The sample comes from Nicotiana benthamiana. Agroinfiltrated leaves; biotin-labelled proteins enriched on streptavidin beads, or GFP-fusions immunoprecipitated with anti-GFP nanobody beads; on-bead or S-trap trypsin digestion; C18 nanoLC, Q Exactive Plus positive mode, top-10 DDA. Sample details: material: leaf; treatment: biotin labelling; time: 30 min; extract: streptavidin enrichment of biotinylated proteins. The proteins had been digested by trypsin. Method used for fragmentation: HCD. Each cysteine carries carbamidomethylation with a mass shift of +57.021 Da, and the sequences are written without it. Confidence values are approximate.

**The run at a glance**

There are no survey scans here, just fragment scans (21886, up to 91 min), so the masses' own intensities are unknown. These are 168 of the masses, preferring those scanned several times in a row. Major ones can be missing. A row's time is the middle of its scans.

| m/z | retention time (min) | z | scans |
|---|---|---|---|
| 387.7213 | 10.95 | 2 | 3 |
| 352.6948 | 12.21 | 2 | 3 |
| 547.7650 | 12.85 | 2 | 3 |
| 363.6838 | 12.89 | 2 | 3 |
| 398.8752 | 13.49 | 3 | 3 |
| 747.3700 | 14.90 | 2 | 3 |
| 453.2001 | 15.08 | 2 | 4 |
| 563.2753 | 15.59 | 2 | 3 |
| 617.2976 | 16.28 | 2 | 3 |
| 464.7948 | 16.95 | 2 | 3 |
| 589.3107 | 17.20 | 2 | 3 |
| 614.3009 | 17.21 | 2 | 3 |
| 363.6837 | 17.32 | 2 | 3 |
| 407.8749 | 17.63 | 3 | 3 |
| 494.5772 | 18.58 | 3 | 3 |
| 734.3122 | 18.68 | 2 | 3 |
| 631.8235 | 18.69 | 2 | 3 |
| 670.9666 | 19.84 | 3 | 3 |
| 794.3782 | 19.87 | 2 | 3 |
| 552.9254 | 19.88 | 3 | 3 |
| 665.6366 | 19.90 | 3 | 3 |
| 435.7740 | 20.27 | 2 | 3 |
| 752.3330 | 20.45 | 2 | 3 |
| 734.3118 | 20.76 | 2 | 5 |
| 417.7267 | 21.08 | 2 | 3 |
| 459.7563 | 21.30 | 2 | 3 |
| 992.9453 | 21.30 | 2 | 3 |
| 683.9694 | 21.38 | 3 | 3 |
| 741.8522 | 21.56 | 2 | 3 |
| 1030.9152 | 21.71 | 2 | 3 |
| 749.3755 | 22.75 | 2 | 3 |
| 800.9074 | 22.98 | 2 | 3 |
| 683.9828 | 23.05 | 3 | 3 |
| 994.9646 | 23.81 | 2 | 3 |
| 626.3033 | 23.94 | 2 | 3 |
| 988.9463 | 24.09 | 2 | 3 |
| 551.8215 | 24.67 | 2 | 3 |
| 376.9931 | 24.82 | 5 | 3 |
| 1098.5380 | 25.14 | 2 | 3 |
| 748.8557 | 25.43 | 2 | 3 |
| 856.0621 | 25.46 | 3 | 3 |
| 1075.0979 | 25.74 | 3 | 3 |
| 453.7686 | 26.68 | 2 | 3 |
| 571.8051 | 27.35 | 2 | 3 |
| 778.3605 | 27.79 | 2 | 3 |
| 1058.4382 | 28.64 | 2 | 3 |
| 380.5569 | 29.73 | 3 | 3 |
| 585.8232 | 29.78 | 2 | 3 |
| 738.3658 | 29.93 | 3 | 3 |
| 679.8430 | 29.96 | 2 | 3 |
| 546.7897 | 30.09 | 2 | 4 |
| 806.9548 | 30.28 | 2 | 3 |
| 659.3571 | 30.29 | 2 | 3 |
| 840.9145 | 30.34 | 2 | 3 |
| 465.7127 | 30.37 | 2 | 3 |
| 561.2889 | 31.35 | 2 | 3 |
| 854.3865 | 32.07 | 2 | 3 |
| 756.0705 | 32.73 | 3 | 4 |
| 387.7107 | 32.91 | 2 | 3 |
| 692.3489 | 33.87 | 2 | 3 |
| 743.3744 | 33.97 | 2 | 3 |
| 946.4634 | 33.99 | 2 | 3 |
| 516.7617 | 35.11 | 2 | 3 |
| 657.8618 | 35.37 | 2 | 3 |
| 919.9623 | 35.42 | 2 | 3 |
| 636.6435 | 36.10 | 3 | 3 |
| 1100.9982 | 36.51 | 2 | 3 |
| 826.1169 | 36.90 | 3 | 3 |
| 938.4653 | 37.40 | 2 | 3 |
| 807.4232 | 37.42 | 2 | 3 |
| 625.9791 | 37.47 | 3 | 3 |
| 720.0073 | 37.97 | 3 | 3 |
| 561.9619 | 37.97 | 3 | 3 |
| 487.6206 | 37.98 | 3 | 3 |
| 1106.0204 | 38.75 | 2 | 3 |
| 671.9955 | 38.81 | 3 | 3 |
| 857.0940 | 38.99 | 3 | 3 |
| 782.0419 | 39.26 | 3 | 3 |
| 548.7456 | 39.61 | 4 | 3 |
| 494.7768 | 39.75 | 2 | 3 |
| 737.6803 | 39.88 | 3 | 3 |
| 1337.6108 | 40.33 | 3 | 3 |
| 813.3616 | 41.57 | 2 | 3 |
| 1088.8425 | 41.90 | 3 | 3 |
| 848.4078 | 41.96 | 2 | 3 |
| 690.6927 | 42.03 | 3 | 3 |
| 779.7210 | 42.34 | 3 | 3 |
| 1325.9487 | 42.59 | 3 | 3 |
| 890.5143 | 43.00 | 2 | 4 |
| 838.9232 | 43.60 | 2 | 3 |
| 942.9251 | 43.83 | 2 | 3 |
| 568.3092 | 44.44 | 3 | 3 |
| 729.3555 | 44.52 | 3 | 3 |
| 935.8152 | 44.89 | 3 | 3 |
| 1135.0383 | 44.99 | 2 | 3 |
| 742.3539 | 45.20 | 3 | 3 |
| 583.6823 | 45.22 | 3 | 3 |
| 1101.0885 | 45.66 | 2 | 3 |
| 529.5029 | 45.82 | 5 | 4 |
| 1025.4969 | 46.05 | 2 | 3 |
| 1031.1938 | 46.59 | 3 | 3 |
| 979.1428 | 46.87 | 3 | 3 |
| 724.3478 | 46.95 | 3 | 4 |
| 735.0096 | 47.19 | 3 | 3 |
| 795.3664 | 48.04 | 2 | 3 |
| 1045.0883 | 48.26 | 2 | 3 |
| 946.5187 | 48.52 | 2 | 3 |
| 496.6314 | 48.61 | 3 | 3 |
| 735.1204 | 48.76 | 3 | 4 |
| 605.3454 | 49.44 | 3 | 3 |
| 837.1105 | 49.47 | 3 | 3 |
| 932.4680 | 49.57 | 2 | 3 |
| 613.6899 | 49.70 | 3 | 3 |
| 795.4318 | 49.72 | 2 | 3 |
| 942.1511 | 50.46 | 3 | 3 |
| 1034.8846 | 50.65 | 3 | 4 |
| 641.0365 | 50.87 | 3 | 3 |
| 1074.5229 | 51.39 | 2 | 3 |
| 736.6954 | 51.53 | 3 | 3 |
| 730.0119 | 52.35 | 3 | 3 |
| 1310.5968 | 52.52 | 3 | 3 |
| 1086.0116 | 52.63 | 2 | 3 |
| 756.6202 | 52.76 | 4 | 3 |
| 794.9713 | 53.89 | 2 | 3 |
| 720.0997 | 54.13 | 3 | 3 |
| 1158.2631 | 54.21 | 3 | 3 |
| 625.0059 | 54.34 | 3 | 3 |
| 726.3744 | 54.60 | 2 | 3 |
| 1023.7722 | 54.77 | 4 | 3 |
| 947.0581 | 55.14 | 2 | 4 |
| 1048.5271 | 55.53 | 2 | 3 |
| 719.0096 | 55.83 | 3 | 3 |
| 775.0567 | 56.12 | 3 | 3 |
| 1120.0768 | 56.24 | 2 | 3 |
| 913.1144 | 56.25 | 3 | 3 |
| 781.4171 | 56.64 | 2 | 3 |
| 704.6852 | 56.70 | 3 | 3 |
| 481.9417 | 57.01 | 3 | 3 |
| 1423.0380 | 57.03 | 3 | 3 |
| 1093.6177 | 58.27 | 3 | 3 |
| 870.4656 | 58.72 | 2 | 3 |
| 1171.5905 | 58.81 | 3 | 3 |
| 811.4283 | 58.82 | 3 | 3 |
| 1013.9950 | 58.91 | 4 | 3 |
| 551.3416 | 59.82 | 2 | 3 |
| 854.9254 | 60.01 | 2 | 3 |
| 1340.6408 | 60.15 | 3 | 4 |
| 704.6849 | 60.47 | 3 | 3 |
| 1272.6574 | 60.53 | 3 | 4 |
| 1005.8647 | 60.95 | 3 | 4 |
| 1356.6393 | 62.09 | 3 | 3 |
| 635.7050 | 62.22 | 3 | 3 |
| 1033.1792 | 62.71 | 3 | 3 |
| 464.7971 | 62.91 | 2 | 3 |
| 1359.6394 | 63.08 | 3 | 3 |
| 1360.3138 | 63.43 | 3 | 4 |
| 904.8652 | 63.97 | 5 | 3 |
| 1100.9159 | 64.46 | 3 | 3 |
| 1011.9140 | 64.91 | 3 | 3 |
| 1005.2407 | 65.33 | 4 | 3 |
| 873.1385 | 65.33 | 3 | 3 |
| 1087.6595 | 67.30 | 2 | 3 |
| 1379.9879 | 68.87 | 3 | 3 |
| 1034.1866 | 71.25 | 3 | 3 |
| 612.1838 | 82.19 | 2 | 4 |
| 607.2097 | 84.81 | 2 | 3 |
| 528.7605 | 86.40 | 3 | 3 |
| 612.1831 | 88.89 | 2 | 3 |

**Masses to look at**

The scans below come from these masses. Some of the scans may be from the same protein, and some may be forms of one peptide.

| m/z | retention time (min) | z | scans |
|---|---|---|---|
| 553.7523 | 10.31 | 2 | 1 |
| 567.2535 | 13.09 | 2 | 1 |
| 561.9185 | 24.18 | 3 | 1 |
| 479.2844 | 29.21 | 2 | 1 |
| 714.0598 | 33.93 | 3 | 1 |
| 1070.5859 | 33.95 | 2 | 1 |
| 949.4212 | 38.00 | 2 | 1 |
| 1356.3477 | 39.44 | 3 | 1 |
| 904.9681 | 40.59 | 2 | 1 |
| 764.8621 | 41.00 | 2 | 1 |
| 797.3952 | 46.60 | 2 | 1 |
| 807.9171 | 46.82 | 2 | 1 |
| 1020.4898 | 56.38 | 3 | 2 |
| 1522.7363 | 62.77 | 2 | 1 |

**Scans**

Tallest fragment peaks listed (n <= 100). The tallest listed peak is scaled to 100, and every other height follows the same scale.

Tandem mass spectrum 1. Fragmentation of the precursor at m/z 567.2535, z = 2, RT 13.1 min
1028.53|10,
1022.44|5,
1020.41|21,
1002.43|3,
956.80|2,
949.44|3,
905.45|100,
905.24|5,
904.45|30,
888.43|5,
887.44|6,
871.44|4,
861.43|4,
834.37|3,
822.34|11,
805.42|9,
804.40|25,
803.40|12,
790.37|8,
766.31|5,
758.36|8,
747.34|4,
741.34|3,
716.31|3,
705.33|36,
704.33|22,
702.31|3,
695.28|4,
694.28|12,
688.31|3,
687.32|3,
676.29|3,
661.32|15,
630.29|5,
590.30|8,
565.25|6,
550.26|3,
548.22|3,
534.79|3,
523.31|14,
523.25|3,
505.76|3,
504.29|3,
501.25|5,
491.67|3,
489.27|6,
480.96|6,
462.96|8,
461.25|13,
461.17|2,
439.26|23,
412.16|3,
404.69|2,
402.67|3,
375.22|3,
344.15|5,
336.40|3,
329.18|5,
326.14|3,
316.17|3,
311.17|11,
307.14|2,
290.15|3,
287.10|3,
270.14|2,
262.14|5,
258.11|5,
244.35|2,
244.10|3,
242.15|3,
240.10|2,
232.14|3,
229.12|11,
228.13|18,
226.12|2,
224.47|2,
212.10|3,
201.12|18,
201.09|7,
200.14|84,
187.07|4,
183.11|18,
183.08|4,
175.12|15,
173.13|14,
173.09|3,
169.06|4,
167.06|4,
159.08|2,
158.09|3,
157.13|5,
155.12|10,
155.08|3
Annotated peaks: [(201.12, "a2+"), (229.12, "b2+"), (262.14, "y2+"), (326.14, "b3-H2O+"), (344.15, "b3+"), (375.22, "y3+"), (489.27, "y4+"), (661.32, "y6+"), (790.37, "y7+"), (1020.41, "y9+")]
Proposed sequence: LDDEGDNIDK
ID confidence: 0.90
Protein: Protein ROOT HAIR DEFECTIVE 3 homolog (LOC104220115, A0A1U7W4M5, Nicotiana sylvestris)

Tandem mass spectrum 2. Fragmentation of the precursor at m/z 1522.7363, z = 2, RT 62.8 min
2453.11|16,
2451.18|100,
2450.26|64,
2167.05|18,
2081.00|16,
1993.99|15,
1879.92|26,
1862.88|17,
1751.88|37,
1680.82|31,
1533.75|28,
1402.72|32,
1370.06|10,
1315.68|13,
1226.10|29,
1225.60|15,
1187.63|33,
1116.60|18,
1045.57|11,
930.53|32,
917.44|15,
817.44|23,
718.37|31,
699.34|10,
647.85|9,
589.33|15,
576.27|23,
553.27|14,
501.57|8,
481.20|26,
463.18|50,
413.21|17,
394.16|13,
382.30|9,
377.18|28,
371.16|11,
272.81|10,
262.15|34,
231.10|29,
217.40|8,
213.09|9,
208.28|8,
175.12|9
Annotated peaks: [(175.12, "y1+"), (213.09, "b2-H2O+"), (231.10, "b2+"), (262.15, "y2+"), (371.16, "PDAS internal"), (377.18, "y3+"), (394.16, "b3+"), (413.21, "SIPD internal"), (463.18, "b4-H2O+"), (481.20, "b4+"), (576.27, "b5-H2O+"), (589.33, "y5+"), (718.37, "y6+"), (817.44, "y7+"), (930.53, "y8+"), (1045.57, "y9+"), (1116.60, "y10+"), (1187.63, "y11+"), (1225.60, "y23++"), (1226.10, "y23++ iso1"), (1315.68, "y12+"), (1402.72, "y13+"), (1533.75, "y14+"), (1680.82, "y15+"), (1751.88, "y16+"), (1862.88, "y17-NH3+"), (1879.92, "y17+"), (2167.05, "y20+")]
Proposed sequence: TEYSIPDASSIQAFMSQAADLVELVDSR at M+1
ID confidence: 0.90
Alternative assignments: TEYSIPDASSIQ(+0.98)AFMSQAADLVELVDSR (confidence 0.10)
The 1 Da shift has two readings: isotope or deamidation.
Protein: Biotin carboxyl carrier protein of acetyl-CoA carboxylase (LOC104239501, A0A1U7XZP5, Nicotiana sylvestris)

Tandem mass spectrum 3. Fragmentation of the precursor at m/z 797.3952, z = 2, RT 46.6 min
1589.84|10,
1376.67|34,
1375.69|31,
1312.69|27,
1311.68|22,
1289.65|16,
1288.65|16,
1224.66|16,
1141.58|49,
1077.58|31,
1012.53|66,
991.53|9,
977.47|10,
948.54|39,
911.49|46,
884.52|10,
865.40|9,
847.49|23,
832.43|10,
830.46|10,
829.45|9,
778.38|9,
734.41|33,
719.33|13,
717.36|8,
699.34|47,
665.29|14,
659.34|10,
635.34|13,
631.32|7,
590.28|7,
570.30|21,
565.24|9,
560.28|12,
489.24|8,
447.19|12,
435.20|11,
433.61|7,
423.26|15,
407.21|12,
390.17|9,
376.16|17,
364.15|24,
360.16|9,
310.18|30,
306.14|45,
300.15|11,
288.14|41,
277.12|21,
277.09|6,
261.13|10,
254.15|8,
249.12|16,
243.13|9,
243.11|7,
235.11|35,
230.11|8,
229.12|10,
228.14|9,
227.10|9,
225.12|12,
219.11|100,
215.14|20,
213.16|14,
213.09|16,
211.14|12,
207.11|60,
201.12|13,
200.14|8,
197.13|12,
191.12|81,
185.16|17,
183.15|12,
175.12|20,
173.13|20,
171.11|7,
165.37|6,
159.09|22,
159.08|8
Annotated peaks: [(191.12, "a2+"), (219.11, "b2+"), (288.14, "b3-H2O+"), (306.14, "b3+"), (310.18, "y2+"), (364.15, "SFE internal"), (376.16, "VEM(+15.99) internal"), (390.17, "EM(+15.99)I internal"), (423.26, "y3+"), (570.30, "y4+"), (635.34, "y5-CH4SO+"), (665.29, "b6-H2O+"), (699.34, "y5+"), (734.41, "y6-CH4SO+"), (778.38, "b7-H2O+"), (847.49, "y7-CH4SO+"), (911.49, "y7+"), (948.54, "y8-CH4SO+"), (1012.53, "y8+"), (1077.58, "y9-CH4SO+"), (1141.58, "y9+"), (1288.65, "y10+"), (1289.65, "y10+ iso1"), (1311.68, "y11-CH4SO+"), (1312.69, "y11-CH4SO+ iso1"), (1375.69, "y11+")]
Proposed sequence: FASFETIVEM(+15.99)IYK
ID confidence: 0.99
Protein: Mitochondrial phosphate carrier protein 3, mitochondrial (LOC104246201, A0A1U7YLZ0, Nicotiana sylvestris)

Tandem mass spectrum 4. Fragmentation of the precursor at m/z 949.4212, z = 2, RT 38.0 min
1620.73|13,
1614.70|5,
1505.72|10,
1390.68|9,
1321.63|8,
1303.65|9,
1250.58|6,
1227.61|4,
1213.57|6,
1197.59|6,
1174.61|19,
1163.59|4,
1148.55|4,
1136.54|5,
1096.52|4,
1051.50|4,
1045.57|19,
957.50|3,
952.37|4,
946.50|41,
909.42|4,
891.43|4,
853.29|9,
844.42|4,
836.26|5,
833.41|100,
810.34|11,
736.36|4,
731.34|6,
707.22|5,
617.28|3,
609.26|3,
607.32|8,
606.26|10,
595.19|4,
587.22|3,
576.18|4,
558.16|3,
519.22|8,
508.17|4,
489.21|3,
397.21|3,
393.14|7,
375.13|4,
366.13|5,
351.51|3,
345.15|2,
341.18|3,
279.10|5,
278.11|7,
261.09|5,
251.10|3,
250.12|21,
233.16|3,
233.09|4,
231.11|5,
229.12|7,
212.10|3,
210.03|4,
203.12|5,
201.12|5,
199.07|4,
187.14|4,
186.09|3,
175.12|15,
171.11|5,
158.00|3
Annotated peaks: [(175.12, "y1+"), (201.12, "EV-CO internal"), (229.12, "EV internal"), (250.12, "a2+"), (251.10, "YD-CO internal"), (261.09, "b2-NH3+"), (278.11, "b2+"), (279.10, "YD internal"), (375.13, "b3-H2O+"), (393.14, "b3+"), (508.17, "b4+"), (595.19, "b5+"), (607.32, "y5+"), (707.22, "b6-NH3+"), (736.36, "y6+"), (833.41, "y7+"), (836.26, "b7-NH3+"), (853.29, "b7+"), (946.50, "y8+"), (1045.57, "y9+"), (1174.61, "y10+"), (1303.65, "y11+"), (1390.68, "y12+"), (1505.72, "y13+"), (1620.73, "y14+")]
Proposed sequence: NYDDSEEVLPEGFLDR
ID confidence: 0.90
Protein: Glycosyltransferase (UGT71AT4, A0A977TID5, Nicotiana benthamiana)

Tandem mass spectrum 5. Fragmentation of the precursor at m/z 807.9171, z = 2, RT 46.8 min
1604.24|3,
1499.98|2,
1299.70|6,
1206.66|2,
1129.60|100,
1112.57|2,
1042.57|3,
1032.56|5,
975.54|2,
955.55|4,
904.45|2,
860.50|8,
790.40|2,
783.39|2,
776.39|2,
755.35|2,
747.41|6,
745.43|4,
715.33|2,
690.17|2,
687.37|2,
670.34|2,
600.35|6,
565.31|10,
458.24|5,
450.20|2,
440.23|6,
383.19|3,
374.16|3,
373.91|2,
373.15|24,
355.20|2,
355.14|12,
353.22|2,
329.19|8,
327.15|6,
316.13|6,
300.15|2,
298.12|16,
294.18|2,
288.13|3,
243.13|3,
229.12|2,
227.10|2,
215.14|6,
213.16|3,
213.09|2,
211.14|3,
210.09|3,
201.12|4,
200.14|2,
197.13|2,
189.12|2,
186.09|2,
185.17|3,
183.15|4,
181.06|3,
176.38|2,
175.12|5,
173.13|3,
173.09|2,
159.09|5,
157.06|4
Annotated peaks: [(159.09, "imm W"), (175.12, "y1+"), (183.15, "IP-CO internal"), (197.13, "TL-H2O internal"), (201.12, "DL-CO internal"), (211.14, "IP internal"), (215.14, "TL internal"), (229.12, "DL internal"), (288.13, "a2+"), (298.12, "b2-H2O+"), (316.13, "b2+"), (329.19, "y3+"), (355.14, "b3-H2O+"), (373.15, "b3+"), (383.19, "IPGD internal"), (565.31, "y11++"), (600.35, "y6+"), (747.41, "y7+"), (860.50, "y8+"), (1032.56, "y10+"), (1112.57, "y11-NH3+"), (1129.60, "y11+"), (1299.70, "y13+")]
Proposed sequence: EWGIPGDLFGTLPGR
ID confidence: 0.99
Protein: Peroxiredoxin Q, chloroplastic (LOC104245291, A0A1U7YB58, Nicotiana sylvestris)

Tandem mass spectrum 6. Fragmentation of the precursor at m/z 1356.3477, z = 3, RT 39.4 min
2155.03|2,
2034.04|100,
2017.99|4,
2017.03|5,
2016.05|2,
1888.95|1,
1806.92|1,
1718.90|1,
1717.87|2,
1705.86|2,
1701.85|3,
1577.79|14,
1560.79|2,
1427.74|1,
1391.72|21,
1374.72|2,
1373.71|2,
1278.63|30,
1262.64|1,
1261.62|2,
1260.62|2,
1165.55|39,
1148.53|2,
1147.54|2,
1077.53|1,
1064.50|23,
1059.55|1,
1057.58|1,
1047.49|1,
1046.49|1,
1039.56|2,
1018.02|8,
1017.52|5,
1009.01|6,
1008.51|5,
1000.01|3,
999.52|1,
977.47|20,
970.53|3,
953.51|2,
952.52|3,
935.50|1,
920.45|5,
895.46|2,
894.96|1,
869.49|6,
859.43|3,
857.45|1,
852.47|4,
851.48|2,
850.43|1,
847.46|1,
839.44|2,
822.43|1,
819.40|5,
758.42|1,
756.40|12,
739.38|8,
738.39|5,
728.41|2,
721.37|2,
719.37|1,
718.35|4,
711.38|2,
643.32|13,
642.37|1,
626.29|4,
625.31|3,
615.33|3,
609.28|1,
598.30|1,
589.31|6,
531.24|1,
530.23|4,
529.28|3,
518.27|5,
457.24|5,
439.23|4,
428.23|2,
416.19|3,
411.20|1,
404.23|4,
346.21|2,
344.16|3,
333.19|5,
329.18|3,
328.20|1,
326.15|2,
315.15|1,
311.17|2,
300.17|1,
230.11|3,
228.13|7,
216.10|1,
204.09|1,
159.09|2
Annotated peaks: no assignments
Proposed sequence: unknown

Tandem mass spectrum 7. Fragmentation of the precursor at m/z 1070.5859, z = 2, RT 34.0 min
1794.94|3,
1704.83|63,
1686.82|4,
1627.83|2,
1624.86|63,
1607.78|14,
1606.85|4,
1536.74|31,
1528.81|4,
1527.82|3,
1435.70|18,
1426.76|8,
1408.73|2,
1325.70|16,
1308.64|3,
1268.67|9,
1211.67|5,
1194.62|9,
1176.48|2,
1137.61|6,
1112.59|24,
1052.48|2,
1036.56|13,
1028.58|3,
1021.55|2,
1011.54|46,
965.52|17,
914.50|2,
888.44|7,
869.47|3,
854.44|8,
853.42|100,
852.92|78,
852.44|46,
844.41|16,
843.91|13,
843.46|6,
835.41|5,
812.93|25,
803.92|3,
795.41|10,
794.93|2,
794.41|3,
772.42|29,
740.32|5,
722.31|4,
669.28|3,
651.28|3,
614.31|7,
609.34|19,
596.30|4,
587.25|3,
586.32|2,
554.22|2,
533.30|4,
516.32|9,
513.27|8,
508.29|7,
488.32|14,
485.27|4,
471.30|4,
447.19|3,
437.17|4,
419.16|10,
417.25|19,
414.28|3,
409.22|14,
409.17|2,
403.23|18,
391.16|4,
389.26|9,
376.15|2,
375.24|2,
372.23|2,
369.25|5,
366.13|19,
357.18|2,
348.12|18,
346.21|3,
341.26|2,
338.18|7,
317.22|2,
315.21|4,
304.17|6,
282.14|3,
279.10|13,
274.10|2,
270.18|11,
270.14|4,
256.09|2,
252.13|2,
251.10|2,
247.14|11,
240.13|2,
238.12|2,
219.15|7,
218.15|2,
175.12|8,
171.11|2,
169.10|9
Annotated peaks: no assignments
Proposed sequence: not identified

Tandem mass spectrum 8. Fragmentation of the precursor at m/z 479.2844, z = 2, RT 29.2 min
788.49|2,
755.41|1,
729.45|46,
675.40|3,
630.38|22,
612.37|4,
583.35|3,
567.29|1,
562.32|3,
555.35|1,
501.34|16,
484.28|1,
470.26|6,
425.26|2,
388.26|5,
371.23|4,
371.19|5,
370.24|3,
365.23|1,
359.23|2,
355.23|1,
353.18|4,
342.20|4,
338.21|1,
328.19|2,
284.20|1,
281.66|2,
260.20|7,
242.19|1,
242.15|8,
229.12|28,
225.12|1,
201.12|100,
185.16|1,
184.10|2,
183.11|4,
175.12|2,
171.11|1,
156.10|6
Annotated peaks: [(201.12, "a2+"), (229.12, "b2+"), (242.15, "LQ internal"), (242.19, "y2-H2O+"), (260.20, "y2+"), (328.19, "b3+"), (342.20, "IVE internal"), (353.18, "ELQ-H2O internal"), (355.23, "LQL internal"), (365.23, "y6++"), (370.24, "y3-H2O+"), (371.19, "ELQ internal"), (371.23, "y3-NH3+"), (388.26, "y3+"), (470.26, "VELQ internal"), (484.28, "ELQL internal"), (501.34, "y4+"), (612.37, "y5-H2O+"), (630.38, "y5+"), (729.45, "y6+")]
Proposed sequence: DIVELQLK
ID confidence: 0.99
Protein: Biotin carboxyl carrier protein of acetyl-CoA carboxylase (LOC104239501, A0A1U7XZP5, Nicotiana sylvestris)

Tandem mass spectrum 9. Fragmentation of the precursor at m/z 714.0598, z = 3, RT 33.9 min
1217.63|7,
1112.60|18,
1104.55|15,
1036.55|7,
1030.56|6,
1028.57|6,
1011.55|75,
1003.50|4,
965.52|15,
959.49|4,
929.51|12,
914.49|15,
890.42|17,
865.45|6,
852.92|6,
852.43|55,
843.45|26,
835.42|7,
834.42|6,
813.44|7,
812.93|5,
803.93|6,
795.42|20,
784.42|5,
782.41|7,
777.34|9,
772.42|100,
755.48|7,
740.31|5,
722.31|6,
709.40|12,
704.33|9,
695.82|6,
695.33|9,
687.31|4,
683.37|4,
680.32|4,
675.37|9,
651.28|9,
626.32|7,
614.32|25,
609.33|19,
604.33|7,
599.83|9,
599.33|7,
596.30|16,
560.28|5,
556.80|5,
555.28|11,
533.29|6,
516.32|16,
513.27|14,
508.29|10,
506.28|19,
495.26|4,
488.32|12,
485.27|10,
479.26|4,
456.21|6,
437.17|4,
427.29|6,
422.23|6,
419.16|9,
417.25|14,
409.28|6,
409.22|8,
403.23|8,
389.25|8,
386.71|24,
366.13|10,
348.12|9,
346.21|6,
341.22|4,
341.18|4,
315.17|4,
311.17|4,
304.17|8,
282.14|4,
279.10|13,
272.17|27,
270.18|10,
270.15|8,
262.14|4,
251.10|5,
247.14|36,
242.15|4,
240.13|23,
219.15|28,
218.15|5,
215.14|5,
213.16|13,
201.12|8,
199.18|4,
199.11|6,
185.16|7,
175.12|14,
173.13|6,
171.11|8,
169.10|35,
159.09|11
Annotated peaks: no assignments
Proposed sequence: unidentified

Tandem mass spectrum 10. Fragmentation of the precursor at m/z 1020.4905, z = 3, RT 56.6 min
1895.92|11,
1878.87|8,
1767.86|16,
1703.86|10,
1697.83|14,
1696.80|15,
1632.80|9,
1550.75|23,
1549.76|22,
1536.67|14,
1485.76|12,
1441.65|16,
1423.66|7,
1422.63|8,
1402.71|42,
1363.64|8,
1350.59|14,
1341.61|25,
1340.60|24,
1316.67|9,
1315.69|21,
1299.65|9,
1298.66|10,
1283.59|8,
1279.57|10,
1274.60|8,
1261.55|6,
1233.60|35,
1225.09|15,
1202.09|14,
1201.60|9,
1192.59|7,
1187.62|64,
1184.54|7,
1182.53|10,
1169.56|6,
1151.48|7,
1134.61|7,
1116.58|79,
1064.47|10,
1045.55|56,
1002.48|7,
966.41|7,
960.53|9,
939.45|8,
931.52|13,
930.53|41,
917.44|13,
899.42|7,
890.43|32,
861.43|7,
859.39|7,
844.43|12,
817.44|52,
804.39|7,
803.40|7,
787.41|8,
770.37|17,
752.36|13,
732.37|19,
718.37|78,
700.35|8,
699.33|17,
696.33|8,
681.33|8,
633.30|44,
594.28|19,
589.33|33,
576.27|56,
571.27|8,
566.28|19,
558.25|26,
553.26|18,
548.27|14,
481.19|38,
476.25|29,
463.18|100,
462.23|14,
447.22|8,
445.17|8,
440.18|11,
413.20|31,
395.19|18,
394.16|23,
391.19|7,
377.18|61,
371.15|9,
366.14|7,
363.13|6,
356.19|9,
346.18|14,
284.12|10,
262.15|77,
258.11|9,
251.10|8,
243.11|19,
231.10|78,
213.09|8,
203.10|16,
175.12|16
Annotated peaks: [(175.12, "y1+"), (203.10, "a2+"), (213.09, "b2-H2O+"), (231.10, "b2+"), (251.10, "YS internal"), (258.11, "AAD internal"), (262.15, "y2+"), (284.12, "PDA internal"), (363.13, "M(+15.99)SQ internal"), (366.14, "AFM(+15.99) internal"), (371.15, "PDAS internal"), (377.18, "y3+"), (394.16, "b3+"), (413.20, "SIPD internal"), (463.18, "b4-H2O+"), (476.25, "y4+"), (481.19, "b4+"), (566.28, "a5+"), (576.27, "b5-H2O+"), (589.33, "y5+"), (594.28, "b5+"), (718.37, "y6+"), (817.44, "y7+"), (859.39, "b8-H2O+"), (930.53, "y8+"), (939.45, "y17-H2O++"), (1045.55, "y9+"), (1116.58, "y10+"), (1187.62, "y11+"), (1225.09, "y23-NH3++"), (1233.60, "y23++"), (1274.60, "b12-H2O+"), (1298.66, "y12-NH3+"), (1315.69, "y12+"), (1363.64, "b13+"), (1402.71, "y13+"), (1485.76, "y14-CH4SO+"), (1549.76, "y14+"), (1696.80, "y15+"), (1703.86, "y16-CH4SO+"), (1767.86, "y16+"), (1878.87, "y17-NH3+"), (1895.92, "y17+")]
Proposed sequence: TEYSIPDASSIQAFM(+15.99)SQAADLVELVDSR
ID confidence: 0.99
Protein: Biotin carboxyl carrier protein of acetyl-CoA carboxylase (LOC104239501, A0A1U7XZP5, Nicotiana sylvestris)

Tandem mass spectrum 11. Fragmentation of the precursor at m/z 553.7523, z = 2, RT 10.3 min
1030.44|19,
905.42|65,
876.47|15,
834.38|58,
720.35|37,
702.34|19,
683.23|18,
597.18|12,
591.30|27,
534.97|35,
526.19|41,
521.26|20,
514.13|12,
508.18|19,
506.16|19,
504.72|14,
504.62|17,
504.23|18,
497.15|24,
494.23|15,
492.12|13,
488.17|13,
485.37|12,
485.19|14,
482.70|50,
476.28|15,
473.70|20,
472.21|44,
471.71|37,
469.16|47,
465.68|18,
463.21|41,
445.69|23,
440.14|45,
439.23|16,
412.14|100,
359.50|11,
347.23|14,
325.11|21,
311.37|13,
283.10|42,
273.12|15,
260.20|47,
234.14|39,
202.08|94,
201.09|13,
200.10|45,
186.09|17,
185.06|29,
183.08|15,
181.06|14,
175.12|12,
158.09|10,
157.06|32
Annotated peaks: [(185.06, "b2-NH3+"), (202.08, "b2+"), (234.14, "y2+"), (273.12, "b3+"), (347.23, "y3+"), (476.28, "y4+"), (488.17, "NEDE internal"), (591.30, "y5+"), (702.34, "y6-H2O+"), (720.35, "y6+"), (834.38, "y7+"), (905.42, "y8+")]
Proposed sequence: SNANEDEISK
ID confidence: 0.99
Protein: Glycosyltransferase (UGT71AT4, A0A977TID5, Nicotiana benthamiana)

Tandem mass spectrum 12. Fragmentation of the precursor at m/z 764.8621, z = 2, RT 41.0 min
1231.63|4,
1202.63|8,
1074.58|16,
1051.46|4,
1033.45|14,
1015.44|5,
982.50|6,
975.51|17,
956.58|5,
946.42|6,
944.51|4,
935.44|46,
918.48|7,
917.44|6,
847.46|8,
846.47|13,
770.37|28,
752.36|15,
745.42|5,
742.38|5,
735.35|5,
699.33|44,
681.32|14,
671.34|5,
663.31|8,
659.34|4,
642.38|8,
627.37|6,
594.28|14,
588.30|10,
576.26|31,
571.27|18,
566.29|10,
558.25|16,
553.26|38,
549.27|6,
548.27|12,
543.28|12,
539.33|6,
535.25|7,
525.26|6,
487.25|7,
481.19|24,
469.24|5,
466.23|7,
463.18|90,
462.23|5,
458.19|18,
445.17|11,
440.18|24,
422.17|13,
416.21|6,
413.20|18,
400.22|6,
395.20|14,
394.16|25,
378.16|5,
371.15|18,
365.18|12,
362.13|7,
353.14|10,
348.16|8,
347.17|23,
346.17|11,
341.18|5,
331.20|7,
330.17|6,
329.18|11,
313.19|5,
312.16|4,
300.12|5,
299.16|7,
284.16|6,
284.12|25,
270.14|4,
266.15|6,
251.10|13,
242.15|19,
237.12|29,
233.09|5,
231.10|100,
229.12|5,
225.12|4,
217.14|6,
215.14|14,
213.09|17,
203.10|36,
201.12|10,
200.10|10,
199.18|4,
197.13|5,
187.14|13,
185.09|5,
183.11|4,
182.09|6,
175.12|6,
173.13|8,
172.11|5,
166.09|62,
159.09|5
Relative to scan 10, this peptide measures about 1530.74 Da lighter. Shared peaks include that scan's b2+, b3+, b4+ and b5+. Moved by the same mass: that scan's y16+ to 237.12 (y2+ here), y17+ to 365.18 (y3+ here).
Annotated peaks: [(166.09, "y1+"), (203.10, "a2+"), (213.09, "b2-H2O+"), (231.10, "b2+"), (237.12, "y2+"), (284.12, "PDA internal"), (313.19, "IQA internal"), (329.18, "SIQ internal"), (347.17, "y3-H2O+"), (348.16, "y3-NH3+"), (365.18, "y3+"), (371.15, "PDAS internal"), (394.16, "b3+"), (400.22, "SIQA internal"), (413.20, "SIPD internal"), (416.21, "SSIQ internal"), (458.19, "PDASS internal"), (463.18, "b4-H2O+"), (481.19, "b4+"), (548.27, "y5-NH3+"), (571.27, "PDASSI internal"), (576.26, "b5-H2O+"), (594.28, "b5+"), (917.44, "y9-H2O+"), (935.44, "y9+"), (946.42, "b9-H2O+"), (1033.45, "b10-H2O+"), (1051.46, "b10+")]
Proposed sequence: TEYSIPDASSIQAF
ID confidence: 0.99
Protein: Biotin carboxyl carrier protein of acetyl-CoA carboxylase (LOC104239501, A0A1U7XZP5, Nicotiana sylvestris)

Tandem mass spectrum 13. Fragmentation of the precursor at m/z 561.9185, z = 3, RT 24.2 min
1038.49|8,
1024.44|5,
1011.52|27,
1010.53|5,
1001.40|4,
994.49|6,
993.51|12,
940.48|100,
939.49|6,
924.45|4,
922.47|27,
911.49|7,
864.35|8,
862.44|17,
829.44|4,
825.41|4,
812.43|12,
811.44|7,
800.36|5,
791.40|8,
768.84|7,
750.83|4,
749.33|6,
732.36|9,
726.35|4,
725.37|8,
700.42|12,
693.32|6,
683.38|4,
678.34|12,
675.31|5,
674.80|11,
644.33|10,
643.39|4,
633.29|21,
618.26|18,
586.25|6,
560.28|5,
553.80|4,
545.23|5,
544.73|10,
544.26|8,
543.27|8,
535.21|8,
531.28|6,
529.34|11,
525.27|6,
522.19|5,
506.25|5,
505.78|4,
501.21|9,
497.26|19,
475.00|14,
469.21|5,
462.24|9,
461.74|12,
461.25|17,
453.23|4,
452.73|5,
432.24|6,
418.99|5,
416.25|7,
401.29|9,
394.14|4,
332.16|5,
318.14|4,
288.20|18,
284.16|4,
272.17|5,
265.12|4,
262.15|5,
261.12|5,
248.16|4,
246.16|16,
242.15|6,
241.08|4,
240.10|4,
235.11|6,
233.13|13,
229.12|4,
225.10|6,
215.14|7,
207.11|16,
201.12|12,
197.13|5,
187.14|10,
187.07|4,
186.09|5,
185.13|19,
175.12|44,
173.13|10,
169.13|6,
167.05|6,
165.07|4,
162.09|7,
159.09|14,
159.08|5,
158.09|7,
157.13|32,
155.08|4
Annotated peaks: [(158.09, "y1-NH3+"), (175.12, "y1+"), (207.11, "a2+"), (235.11, "b2+"), (272.17, "y2+"), (318.14, "b3-H2O+"), (469.21, "y8-CH4SO++"), (501.21, "y8++"), (544.73, "y9++"), (586.25, "y10-CH4SO++"), (618.26, "y10++"), (674.80, "y11++"), (749.33, "y6+"), (768.84, "y13++"), (800.36, "y7-CH4SO+"), (864.35, "y7+"), (1001.40, "y8+"), (1024.44, "y9-CH4SO+")]
Proposed sequence: FSTLFSHDQDSM(+15.99)PR
ID confidence: 0.99
Protein: Protein ROOT HAIR DEFECTIVE 3 homolog (LOC104220115, A0A1U7W4M5, Nicotiana sylvestris)

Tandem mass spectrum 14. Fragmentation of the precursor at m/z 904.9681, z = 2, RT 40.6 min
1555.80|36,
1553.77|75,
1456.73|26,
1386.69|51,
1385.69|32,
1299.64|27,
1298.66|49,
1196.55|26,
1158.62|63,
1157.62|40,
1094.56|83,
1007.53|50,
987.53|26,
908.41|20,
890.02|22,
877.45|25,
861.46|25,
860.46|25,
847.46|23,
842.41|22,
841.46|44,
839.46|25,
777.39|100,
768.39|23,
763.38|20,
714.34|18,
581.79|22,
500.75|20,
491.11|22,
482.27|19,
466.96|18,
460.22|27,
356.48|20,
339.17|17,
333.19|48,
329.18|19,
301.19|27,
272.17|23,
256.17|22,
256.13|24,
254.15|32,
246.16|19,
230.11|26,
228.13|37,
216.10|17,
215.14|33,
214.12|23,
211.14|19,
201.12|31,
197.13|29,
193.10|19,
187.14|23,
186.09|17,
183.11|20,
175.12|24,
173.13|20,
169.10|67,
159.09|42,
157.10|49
Annotated peaks: [(157.10, "b2+"), (159.09, "imm W"), (216.10, "ASG internal"), (256.13, "PAS internal"), (256.17, "b3+"), (333.19, "y2+"), (768.39, "y14-H2O++"), (777.39, "y14++"), (860.46, "y7+"), (861.46, "y7+ iso1"), (1007.53, "y8+"), (1094.56, "y9+"), (1298.66, "y11+"), (1385.69, "y12+"), (1386.69, "y12+ iso1"), (1456.73, "y13+"), (1553.77, "y14+")]
Proposed sequence: GVVPASGFSFSAQQIWK
ID confidence: 0.99
Protein: Protein ROOT HAIR DEFECTIVE 3 homolog (LOC104220115, A0A1U7W4M5, Nicotiana sylvestris)

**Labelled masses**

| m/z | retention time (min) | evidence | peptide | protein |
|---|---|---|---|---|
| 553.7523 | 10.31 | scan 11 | SNANEDEISK | UGT71AT4 |
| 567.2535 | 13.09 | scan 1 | LDDEGDNIDK | Protein ROOT HAIR DEFECTIVE 3 homolog (A0A1U7W4M5) |
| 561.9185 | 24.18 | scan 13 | FSTLFSHDQDSM(+15.99)PR | Protein ROOT HAIR DEFECTIVE 3 homolog (A0A1U7W4M5) |
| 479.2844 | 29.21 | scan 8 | DIVELQLK | Biotin carboxyl carrier protein of acetyl-CoA carboxylase (A0A1U7XZP5) |
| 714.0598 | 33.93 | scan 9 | no label | - |
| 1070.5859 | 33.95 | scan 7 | no label | - |
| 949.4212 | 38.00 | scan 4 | NYDDSEEVLPEGFLDR | UGT71AT4 |
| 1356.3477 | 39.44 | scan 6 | no label | - |
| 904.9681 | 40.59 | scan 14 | GVVPASGFSFSAQQIWK | Protein ROOT HAIR DEFECTIVE 3 homolog (A0A1U7W4M5) |
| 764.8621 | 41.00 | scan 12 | TEYSIPDASSIQAF | Biotin carboxyl carrier protein of acetyl-CoA carboxylase (A0A1U7XZP5) |
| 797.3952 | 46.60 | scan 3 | FASFETIVEM(+15.99)IYK | Mitochondrial phosphate carrier protein 3, mitochondrial (A0A1U7YLZ0) |
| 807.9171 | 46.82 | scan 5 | EWGIPGDLFGTLPGR | Peroxiredoxin Q, chloroplastic (A0A1U7YB58) |
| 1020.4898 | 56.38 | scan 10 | TEYSIPDASSIQAFM(+15.99)SQAADLVELVDSR | Biotin carboxyl carrier protein of acetyl-CoA carboxylase (A0A1U7XZP5) |
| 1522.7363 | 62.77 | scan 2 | TEYSIPDASSIQAFMSQAADLVELVDSR at M+1 | Biotin carboxyl carrier protein of acetyl-CoA carboxylase (A0A1U7XZP5) |

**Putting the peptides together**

- Scans 1, 13 and 14: 3 peptides of Protein ROOT HAIR DEFECTIVE 3 homolog (LOC104220115, A0A1U7W4M5, Nicotiana sylvestris). These scans cover residues 256-272, 552-565 and 596-605 of its 819 residues.
- Scans 2, 8, 10 and 12: 3 peptides of Biotin carboxyl carrier protein of acetyl-CoA carboxylase (LOC104239501, A0A1U7XZP5, Nicotiana sylvestris). These scans cover residues 85-120 of its 260 residues.
- Scans 4 and 11: 2 peptides of Glycosyltransferase (UGT71AT4, A0A977TID5, Nicotiana benthamiana). These scans cover residues 156-165 and 320-335 of its 447 residues.